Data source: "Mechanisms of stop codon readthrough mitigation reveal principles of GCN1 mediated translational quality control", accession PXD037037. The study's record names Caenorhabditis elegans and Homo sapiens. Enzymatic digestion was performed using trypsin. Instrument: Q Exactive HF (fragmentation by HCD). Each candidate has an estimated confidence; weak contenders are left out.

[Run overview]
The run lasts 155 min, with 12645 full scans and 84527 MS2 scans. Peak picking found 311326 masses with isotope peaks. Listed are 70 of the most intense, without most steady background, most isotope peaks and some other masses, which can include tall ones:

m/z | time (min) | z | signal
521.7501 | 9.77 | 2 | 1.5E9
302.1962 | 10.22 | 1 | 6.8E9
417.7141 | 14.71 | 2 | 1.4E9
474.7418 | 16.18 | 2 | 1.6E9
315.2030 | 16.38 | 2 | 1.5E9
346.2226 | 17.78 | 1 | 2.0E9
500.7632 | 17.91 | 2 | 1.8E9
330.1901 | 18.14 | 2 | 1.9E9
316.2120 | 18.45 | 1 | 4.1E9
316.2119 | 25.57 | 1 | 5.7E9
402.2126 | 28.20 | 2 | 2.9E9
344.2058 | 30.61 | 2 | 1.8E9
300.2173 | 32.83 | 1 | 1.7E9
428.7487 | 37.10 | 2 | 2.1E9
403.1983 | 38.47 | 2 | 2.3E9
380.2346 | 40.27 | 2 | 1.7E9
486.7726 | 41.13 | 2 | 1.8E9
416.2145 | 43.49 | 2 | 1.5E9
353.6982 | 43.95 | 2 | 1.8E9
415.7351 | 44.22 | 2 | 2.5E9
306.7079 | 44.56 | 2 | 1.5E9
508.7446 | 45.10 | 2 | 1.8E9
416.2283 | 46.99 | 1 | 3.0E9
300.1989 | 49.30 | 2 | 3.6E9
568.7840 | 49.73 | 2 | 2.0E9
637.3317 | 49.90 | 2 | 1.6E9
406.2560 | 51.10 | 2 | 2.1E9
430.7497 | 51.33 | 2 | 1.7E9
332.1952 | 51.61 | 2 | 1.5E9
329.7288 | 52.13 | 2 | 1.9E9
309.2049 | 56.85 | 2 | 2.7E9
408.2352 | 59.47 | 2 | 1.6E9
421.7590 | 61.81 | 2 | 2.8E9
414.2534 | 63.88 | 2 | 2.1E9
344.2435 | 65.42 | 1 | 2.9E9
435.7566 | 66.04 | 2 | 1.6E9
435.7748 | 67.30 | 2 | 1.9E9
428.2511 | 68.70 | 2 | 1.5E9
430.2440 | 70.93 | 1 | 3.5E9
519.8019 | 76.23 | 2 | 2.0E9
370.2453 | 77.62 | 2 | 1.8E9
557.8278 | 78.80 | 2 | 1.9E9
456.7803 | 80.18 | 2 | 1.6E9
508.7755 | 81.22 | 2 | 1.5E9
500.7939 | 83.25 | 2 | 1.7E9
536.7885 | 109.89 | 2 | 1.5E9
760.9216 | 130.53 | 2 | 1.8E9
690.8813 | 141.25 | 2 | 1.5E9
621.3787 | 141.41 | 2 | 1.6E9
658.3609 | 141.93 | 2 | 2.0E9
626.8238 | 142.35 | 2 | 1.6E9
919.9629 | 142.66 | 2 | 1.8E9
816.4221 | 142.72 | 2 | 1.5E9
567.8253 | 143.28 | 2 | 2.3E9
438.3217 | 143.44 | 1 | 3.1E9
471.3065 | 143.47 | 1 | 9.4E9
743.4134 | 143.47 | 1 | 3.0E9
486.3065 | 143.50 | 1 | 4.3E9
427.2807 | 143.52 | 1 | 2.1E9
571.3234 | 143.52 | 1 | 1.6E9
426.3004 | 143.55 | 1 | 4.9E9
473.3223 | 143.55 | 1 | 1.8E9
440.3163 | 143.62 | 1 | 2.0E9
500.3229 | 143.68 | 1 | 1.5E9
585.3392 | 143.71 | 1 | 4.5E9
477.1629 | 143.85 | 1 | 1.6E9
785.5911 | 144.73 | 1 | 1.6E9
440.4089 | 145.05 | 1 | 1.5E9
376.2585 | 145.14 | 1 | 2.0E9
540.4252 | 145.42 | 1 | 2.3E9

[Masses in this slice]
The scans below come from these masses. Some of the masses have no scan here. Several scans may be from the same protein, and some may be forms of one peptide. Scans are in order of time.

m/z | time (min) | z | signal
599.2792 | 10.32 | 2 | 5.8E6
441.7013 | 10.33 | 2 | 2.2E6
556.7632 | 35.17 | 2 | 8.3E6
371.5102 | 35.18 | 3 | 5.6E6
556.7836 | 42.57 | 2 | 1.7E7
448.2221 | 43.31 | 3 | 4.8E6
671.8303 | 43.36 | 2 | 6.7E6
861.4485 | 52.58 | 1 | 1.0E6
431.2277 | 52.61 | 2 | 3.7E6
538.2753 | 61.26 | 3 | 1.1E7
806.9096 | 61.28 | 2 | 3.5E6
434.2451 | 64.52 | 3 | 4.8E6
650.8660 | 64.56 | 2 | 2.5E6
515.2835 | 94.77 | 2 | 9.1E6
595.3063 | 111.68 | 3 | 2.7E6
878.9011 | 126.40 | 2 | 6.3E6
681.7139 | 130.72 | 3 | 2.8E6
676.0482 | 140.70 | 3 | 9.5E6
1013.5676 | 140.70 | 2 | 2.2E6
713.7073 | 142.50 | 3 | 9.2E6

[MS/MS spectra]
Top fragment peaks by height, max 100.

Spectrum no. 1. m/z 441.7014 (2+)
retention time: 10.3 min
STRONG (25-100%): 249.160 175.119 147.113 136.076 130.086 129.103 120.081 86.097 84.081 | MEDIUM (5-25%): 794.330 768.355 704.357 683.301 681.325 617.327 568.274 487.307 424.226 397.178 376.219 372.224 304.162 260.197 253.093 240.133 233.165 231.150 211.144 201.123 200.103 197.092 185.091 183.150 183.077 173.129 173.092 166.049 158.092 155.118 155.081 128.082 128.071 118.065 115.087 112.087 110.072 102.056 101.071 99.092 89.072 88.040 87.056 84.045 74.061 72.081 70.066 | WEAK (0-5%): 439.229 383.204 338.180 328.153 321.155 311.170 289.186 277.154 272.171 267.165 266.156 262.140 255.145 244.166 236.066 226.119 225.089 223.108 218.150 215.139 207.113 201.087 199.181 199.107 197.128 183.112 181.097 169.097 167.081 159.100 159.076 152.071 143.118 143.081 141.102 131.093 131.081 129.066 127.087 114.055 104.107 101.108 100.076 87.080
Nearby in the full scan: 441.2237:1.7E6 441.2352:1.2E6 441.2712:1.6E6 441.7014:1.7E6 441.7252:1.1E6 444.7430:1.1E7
Peak annotations:
74.061	Imm-T
84.045	Imm-E-18
88.040	Imm-D
101.071	Imm-Q
102.056	Imm-E
112.087	Imm-R-17
136.076	Imm-Y
158.092	y1-17
175.119	y1
183.077	b2-17
200.103	b2
321.155	y2-17
338.180	y2
397.178	y6-18^2+
439.229	y3
568.274	y4
683.301	y5
794.330	y6-17
ID: AQDETYR
Certainty: 90%
Next best: -

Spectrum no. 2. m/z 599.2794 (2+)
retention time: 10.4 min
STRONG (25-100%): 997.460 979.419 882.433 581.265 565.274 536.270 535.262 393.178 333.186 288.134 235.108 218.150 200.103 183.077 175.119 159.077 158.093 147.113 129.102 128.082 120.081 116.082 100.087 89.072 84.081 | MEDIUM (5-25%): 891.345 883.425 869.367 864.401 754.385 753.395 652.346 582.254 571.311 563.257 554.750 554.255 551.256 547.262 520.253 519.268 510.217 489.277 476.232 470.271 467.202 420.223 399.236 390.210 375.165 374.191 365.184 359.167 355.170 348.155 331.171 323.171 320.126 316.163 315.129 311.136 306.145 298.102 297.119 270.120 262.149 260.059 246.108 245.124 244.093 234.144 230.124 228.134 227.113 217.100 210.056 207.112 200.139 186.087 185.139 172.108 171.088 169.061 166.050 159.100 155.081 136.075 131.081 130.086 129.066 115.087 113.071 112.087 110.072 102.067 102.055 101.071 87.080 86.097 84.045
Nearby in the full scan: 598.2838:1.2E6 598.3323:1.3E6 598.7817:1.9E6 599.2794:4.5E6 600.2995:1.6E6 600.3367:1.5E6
Peak annotations:
84.045	Imm-E-18
84.081	Imm-K-17
101.071	Imm-Q
102.055	Imm-E
112.087	Imm-R-17
129.102	y1-18
130.086	y1-17
136.075	Imm-Y
147.113	y1
172.108	a2
183.077	b2-17
200.103	b2
200.139	y2-18
218.150	y2
297.119	b3-18
298.102	b3-17
315.129	b3
489.277	y4
554.255	y9-18^2+
554.750	y9-17^2+
563.257	y9^2+
652.346	y5
753.395	y6
864.401	b7
882.433	y7
979.419	b8
997.460	y8
ID: AQDETYRDAK via the M+1 peak
Certainty: 90%
Next best: -

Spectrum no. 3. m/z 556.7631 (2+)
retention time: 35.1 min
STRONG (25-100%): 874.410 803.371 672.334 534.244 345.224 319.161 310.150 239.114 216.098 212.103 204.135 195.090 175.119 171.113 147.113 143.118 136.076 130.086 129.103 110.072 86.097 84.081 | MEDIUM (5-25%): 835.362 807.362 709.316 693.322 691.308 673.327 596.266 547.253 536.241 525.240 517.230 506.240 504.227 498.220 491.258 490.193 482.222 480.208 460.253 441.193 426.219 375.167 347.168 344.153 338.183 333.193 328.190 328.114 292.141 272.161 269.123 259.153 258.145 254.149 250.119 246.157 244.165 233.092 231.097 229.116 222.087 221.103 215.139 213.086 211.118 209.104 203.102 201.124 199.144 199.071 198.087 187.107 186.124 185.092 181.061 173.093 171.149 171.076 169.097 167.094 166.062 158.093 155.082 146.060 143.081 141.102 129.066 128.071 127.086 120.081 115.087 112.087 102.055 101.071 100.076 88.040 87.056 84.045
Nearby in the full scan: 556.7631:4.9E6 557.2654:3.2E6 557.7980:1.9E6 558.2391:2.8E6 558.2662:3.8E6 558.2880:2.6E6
Peak annotations:
86.097	Imm-L/I
88.040	Imm-D
110.072	Imm-H
112.087	Imm-R-17
158.093	y1-17
175.119	y1
211.118	a2
221.103	b2-18
239.114	b2
292.141	b3-18
310.150	b3
328.114	int. PDD
345.224	y3
441.193	b4
460.253	y4
498.220	int. PDDLG
506.240	y9^2+
672.334	y6
803.371	y7
874.410	y8
ID: THAMPDDLGR
Certainty: 99%
Next best: -

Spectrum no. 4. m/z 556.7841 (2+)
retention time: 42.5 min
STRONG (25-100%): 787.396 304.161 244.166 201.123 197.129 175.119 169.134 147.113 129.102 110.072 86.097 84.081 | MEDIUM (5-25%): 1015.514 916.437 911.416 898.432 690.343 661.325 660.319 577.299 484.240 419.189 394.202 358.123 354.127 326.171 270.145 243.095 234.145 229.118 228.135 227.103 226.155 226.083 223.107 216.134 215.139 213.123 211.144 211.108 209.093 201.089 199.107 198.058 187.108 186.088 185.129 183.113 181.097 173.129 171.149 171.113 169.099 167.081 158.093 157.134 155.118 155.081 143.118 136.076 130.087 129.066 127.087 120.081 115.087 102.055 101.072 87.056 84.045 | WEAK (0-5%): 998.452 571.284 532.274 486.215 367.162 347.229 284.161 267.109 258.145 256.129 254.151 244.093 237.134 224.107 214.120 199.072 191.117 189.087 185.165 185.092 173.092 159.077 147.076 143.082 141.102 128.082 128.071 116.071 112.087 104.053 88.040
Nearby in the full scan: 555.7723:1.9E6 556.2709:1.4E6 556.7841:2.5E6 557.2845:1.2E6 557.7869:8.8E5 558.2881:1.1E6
Peak annotations:
84.045	Imm-E-18
86.097	Imm-L/I
88.040	Imm-D
102.055	Imm-E
112.087	Imm-R-17
158.093	y1-17
169.134	a2
175.119	y1
197.129	b2
256.129	int. PGT
304.161	y2
326.171	b3
394.202	y7^2+
419.189	y3
484.240	int. PGTID
532.274	y4
690.343	y6
787.396	y7
898.432	y8-18
916.437	y8
1015.514	y9
ID: PVEPGTIDER
Certainty: 99%
Next best: -

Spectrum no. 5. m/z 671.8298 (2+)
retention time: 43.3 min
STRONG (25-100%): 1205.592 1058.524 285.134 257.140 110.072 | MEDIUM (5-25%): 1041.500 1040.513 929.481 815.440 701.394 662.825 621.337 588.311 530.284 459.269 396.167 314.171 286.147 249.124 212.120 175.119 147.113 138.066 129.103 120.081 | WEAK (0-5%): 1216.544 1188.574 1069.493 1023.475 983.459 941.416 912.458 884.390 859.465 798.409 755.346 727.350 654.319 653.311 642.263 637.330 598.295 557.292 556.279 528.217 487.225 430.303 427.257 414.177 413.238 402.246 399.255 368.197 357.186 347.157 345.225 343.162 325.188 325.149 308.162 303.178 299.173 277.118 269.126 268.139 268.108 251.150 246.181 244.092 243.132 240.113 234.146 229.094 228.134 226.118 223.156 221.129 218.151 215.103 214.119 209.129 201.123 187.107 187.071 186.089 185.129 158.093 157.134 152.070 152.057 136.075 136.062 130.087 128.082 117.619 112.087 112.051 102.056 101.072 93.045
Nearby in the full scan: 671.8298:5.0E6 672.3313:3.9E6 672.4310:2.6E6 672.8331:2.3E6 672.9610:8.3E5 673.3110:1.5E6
Peak annotations:
101.072	Imm-Q
102.056	Imm-E
110.072	Imm-H
112.087	Imm-R-17
120.081	Imm-F
158.093	y1-17
175.119	y1
187.071	int. EG
228.134	int. NL
229.094	int. NN
243.132	int. LE
244.092	int. EN
249.124	int. FE-28
257.140	a2
277.118	int. FE
285.134	b2
303.178	y2
396.167	b3-18
402.246	y3
414.177	b3
459.269	y4
528.217	b4
588.311	y5
642.263	b5
662.825	precursor-18^2+
701.394	y6
727.350	a6
755.346	b6
798.409	y7-17
815.440	y7
884.390	b7
912.458	y8-17
929.481	y8
941.416	b8
1040.513	y9-18
1041.500	y9-17
1058.524	y9
1188.574	y10-17
1205.592	y10
ID: HFENNLEGVQR
Certainty: 99%
Next best: -

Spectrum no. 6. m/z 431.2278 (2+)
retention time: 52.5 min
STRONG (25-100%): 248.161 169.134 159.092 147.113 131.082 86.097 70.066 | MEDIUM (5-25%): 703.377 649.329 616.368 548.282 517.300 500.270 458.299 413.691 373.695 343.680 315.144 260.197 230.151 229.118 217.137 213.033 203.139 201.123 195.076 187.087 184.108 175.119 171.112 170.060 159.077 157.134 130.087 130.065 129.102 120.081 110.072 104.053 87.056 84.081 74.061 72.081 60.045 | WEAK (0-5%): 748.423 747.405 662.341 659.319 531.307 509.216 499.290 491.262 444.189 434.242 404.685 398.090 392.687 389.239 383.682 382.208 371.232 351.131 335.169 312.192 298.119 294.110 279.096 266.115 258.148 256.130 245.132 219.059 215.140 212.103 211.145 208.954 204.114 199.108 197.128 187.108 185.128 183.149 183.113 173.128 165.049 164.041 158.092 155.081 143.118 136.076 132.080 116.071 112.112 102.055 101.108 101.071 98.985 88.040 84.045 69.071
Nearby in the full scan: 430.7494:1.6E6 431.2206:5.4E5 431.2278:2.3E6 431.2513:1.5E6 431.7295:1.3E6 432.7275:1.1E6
Peak annotations:
60.045	a1
84.045	Imm-E-18
84.081	Imm-K-17
86.097	Imm-L/I
101.071	Imm-Q
101.108	Imm-K
102.055	Imm-E
129.102	y1-18
130.087	y1-17
131.082	a2
147.113	y1
159.077	b2
159.092	Imm-W
260.197	y2
343.680	y5-17^2+
371.232	y3-18
389.239	y3
444.189	int. WQE
499.290	y4-18
500.270	y4-17
517.300	y4
703.377	y5
ID: SAWQELK
Certainty: 98%
Next best: -

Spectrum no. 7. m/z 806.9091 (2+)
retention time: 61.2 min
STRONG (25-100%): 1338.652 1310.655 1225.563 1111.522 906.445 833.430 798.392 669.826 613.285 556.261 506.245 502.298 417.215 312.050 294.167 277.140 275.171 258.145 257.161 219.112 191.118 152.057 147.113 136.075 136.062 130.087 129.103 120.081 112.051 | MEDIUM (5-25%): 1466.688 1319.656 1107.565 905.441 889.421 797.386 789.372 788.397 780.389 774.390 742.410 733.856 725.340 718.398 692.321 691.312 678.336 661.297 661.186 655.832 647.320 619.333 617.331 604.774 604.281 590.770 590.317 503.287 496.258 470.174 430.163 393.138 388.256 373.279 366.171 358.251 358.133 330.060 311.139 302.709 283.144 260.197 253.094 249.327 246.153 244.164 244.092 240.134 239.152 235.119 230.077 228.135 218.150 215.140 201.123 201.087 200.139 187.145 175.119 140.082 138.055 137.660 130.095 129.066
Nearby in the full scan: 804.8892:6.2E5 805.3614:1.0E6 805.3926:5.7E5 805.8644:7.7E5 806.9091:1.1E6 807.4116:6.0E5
Peak annotations:
129.103	y1-18
130.087	y1-17
136.075	Imm-Y
147.113	y1
200.139	int. NL-28
228.135	int. NL
230.077	int. DN
257.161	y2-18
258.145	y2-17
275.171	y2
277.140	b2-17
294.167	b2
388.256	y3
393.138	int. YDN
417.215	b7^2+
502.298	y4
506.245	b4
556.261	b9^2+
604.281	b10-18^2+
604.774	b10-17^2+
613.285	b10^2+
617.331	y5
619.333	b5
669.826	b11^2+
718.398	b6
725.340	b12-17^2+
733.856	b12^2+
780.389	y6
798.392	precursor-17^2+
833.430	b7
1107.565	y9
1111.522	b9
1225.563	b10
1310.655	a11
1319.656	y11
1338.652	b11
1466.688	b12
ID: HRPDLVDYDNLQK
Certainty: 99%
Next best: -

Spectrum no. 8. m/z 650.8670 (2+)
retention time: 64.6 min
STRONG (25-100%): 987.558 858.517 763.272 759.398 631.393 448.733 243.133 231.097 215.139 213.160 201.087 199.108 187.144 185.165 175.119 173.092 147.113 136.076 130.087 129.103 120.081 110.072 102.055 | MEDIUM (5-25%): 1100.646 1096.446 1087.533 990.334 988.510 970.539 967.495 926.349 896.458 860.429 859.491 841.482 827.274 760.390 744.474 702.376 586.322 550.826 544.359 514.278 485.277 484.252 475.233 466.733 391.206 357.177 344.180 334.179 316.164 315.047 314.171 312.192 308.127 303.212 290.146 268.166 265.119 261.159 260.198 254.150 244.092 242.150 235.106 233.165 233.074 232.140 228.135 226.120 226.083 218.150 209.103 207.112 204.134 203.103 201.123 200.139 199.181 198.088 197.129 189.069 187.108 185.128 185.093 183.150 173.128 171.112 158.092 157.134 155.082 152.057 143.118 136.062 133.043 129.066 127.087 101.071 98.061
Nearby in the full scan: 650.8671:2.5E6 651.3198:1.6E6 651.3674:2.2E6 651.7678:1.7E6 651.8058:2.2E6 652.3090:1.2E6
Peak annotations:
101.071	Imm-Q
102.055	Imm-E
129.103	y1-18
130.087	y1-17
147.113	y1
173.092	a2
201.087	b2
303.212	y2
314.171	b3
357.177	int. LEN
485.277	y8-18^2+
544.359	y4
550.826	y9^2+
631.393	y5
744.474	y6
841.482	y7-17
858.517	y7
970.539	y8-17
987.558	y8
1100.646	y9
ID: AELENLSQLRK
Certainty: 99%
Next best: -
Looks chimeric with: FSVAHGALVEDR (2+, m/z 650.84): y1 175.119, b2 235.106, y2 290.146, b3 334.179, y6 702.376, y7 759.398, y8 896.458, y9 967.495

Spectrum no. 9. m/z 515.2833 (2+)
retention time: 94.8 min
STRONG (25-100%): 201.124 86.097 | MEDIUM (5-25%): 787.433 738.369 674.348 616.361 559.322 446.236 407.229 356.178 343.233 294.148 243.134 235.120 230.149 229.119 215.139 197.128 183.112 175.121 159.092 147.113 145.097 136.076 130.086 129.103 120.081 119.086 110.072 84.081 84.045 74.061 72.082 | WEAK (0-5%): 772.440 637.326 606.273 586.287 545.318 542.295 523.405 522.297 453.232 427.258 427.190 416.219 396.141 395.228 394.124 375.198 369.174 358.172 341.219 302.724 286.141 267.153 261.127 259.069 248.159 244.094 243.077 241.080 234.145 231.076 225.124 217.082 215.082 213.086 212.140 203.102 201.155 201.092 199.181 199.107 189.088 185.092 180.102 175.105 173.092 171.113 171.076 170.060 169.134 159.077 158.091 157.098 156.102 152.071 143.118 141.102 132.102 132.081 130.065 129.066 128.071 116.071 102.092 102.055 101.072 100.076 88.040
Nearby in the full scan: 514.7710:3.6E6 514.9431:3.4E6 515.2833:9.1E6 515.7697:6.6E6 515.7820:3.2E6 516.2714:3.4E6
Peak annotations:
84.045	Imm-E-18
86.097	Imm-L/I
88.040	Imm-D
102.055	a1
158.091	y1-17
175.121	y1
215.139	a2
225.124	b2-18
243.134	b2
358.172	y3-17
375.198	y3
446.236	y4
453.232	b4-18
542.295	y5-17
559.322	y5
674.348	y6
787.433	y7
ID: ELLDLAAER
Certainty: 99%
Next best: -

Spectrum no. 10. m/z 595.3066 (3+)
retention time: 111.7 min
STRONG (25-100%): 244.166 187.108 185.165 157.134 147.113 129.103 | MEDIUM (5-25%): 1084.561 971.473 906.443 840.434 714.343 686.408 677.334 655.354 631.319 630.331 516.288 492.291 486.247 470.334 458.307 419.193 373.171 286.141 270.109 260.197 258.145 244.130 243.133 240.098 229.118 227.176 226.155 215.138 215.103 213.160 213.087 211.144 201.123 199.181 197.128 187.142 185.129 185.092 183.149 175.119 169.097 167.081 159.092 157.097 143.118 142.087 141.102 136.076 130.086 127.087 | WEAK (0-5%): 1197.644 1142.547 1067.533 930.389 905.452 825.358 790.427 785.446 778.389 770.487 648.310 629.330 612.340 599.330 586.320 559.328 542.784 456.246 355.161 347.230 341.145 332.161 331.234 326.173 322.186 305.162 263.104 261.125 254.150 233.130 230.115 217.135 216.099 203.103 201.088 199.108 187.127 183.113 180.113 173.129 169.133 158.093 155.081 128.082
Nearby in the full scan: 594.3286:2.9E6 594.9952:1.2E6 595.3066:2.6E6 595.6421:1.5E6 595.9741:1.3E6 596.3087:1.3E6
Peak annotations:
129.103	y1-18
130.086	y1-17
147.113	y1
187.108	a2
215.103	b2
244.130	int. VSG
260.197	y2
286.141	int. GVE
341.145	b4-18
347.230	y3
373.171	int. SGVE
542.784	y9^2+
599.330	y10^2+
840.434	y7
971.473	y8
1067.533	y9-17
1084.561	y9
1197.644	y10
ID: DVSGVELLMNNHQSLK
Certainty: 99%
Next best: -
Looks chimeric with: FDSDDVTVQFDGVNAR (3+, m/z 595.61): y1 175.119, b2 263.104, y5 516.288, y6 631.319, y7 778.389, y8 906.443

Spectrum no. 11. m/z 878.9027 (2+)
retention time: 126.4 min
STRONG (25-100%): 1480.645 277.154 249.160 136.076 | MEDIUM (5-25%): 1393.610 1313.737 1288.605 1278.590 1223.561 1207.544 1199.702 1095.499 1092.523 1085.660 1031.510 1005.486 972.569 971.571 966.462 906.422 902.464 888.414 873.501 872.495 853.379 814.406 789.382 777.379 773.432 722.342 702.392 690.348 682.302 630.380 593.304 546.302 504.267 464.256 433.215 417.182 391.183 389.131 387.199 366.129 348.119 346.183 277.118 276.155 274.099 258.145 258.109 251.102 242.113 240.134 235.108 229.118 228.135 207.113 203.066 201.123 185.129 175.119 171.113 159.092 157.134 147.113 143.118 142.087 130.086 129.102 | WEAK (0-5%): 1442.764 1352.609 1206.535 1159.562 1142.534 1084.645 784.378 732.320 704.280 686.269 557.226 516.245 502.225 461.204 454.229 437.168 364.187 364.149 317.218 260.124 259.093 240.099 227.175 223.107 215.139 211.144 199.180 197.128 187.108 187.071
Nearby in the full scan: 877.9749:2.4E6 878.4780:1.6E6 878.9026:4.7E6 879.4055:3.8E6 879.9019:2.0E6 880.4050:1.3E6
Peak annotations:
129.102	y1-18
130.086	y1-17
136.076	Imm-Y
147.113	y1
159.092	Imm-W
187.071	int. DA
187.108	int. SV
201.123	int. VE-28
203.066	int. SD
223.107	int. YS-28
229.118	int. VE
249.160	a2
251.102	int. YS
258.145	y2-18
276.155	y2
277.154	b2
348.119	int. YSD-18
364.187	b3
366.129	int. YSD
389.131	int. SDAD
391.183	y3
437.168	int. YSDA
461.204	b4-18
504.267	y4
516.245	int. ESWI
690.348	y5
732.320	y13-17^2+
777.379	y6
888.414	y7-18
906.422	y7
1005.486	y8
1092.523	y9
1207.544	y10
1278.590	y11
1393.610	y12
1480.645	y13
ID: LYSDADSVESWIDEK
Certainty: 99%
Next best: -
Looks chimeric with: AIEENNLVVAGVLSGNR (2+, m/z 877.98): y1 175.119, b2 185.129, y3 346.183, y4 433.215, y5 546.302, y7 702.392, y8 773.432, y9 872.495, y10 971.571, y11 1084.645

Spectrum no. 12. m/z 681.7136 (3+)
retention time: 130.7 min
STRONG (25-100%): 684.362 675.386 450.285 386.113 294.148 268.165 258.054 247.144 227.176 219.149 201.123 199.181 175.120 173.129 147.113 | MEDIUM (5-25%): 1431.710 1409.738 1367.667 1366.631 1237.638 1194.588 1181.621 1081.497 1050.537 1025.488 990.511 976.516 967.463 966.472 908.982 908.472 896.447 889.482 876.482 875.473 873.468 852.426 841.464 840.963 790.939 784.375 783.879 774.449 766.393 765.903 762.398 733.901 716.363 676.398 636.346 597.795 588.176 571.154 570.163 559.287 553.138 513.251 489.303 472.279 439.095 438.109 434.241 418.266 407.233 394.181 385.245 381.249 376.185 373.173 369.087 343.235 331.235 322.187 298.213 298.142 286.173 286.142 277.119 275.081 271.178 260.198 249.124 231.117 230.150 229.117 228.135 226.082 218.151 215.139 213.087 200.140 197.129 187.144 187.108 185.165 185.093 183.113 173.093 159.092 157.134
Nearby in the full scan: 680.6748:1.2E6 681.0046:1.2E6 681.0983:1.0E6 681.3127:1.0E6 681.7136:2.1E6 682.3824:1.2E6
Peak annotations:
147.113	y1
199.181	a2
227.176	b2
230.150	y2-64
277.119	y2-17
294.148	y2
298.213	b3
343.235	y3-64
381.249	b4-18
385.245	int. ATLV
407.233	y3
472.279	y4-64
684.362	y12-64^2+
716.363	y12^2+
733.901	y13-64^2+
765.903	y13^2+
876.482	y16-64^2+
908.472	y16^2+
1431.710	y12
ID: LLATLVPGRDIEEVEIM[Oxidation]K via the M+1 peak
Certainty: 65%
Next best: -

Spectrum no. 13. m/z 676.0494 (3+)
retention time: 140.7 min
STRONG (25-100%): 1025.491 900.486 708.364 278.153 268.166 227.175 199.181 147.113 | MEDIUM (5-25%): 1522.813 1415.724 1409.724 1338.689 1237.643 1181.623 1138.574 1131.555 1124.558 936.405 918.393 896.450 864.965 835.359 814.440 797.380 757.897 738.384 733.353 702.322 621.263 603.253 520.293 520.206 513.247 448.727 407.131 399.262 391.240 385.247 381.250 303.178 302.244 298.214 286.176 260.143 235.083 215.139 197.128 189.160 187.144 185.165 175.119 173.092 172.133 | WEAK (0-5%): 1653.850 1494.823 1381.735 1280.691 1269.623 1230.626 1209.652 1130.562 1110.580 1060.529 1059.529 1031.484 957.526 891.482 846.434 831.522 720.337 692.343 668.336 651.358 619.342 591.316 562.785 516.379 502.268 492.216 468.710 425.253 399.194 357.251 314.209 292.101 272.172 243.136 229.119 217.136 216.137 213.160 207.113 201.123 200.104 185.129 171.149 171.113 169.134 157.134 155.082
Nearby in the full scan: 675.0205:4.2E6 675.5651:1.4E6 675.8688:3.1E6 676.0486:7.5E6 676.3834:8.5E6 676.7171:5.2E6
Peak annotations:
147.113	y1
199.181	a2
227.175	b2
260.143	y2-18
268.166	int. LAT-18
278.153	y2
286.176	int. LAT
298.214	b3
314.209	int. TLV
381.250	b4-18
385.247	int. ATLV
391.240	y3
399.262	b4
502.268	y4-18
619.342	y5
668.336	int. PGRDIE
708.364	y12^2+
757.897	y13^2+
814.440	y14^2+
864.965	y15^2+
891.482	y16-18^2+
900.486	y16^2+
1415.724	y12
ID: LLATLVPGRDIEEVEIMK
Certainty: 99%
Next best: -

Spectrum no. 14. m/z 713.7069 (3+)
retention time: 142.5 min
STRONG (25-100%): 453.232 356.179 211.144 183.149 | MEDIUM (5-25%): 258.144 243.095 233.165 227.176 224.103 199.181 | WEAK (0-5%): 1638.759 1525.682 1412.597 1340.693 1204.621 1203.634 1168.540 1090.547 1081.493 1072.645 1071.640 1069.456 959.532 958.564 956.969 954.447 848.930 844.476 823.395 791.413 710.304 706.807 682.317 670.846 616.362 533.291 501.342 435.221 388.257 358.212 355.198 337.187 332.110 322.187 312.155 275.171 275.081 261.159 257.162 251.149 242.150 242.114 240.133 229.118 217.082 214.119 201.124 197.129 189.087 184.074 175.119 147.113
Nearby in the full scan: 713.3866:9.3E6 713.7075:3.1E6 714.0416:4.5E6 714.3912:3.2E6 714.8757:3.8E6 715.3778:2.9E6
Peak annotations:
147.113	y1
199.181	a2
227.176	b2
257.162	y2-18
258.144	y2-17
275.171	y2
388.257	y3
501.342	y4
616.362	y5
670.846	y11^2+
791.413	y14^2+
844.476	y7
848.930	y15^2+
956.969	y17^2+
1090.547	y9
1203.634	y10
1340.693	y11
1638.759	b15
ID: LLSEDLGAHLMDVEDLLQK
Certainty: 99%
Next best: -

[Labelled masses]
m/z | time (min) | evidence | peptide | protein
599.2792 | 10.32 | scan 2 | AQDETYRDAK via the M+1 peak | unc-70
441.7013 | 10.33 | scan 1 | AQDETYR | unc-70
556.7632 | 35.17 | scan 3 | THAMPDDLGR | unc-70
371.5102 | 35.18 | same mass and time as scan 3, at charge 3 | THAMPDDLGR | unc-70
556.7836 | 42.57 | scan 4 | PVEPGTIDER | unc-70
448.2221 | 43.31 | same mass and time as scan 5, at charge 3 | HFENNLEGVQR | unc-70
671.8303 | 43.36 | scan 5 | HFENNLEGVQR | unc-70
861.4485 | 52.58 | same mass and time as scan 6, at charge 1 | SAWQELK | unc-70
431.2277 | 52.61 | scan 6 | SAWQELK | unc-70
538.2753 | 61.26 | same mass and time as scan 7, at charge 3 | HRPDLVDYDNLQK | unc-70
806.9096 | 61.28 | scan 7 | HRPDLVDYDNLQK | unc-70
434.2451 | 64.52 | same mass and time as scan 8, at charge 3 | AELENLSQLRK | unc-70
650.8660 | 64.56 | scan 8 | AELENLSQLRK | unc-70
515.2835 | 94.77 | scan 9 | ELLDLAAER | unc-70
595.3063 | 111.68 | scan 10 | DVSGVELLMNNHQSLK | unc-70
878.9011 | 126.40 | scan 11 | LYSDADSVESWIDEK | unc-70
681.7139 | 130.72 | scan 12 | LLATLVPGRDIEEVEIM[Oxidation]K via the M+1 peak (uncertain) | unc-70, if the peptide is right
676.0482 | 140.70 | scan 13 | LLATLVPGRDIEEVEIMK | unc-70
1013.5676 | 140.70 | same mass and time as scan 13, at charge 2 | LLATLVPGRDIEEVEIMK | unc-70
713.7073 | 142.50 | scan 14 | LLSEDLGAHLMDVEDLLQK | unc-70

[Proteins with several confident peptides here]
- Scans 1, 2, 3, 4, 5, 6, 7, 8, 9, 10, 11, 13 and 14: 13 peptides of Spectrin beta chain (unc-70, E0AHA7). These scans cover residues 270-282, 384-394, 606-624, 662-671, 681-689, 891-901, 913-927, 930-947, 1357-1366, 1631-1637, 1884-1893 and 2001-2016 of its 2326 residues. Scan 12 may belong here too.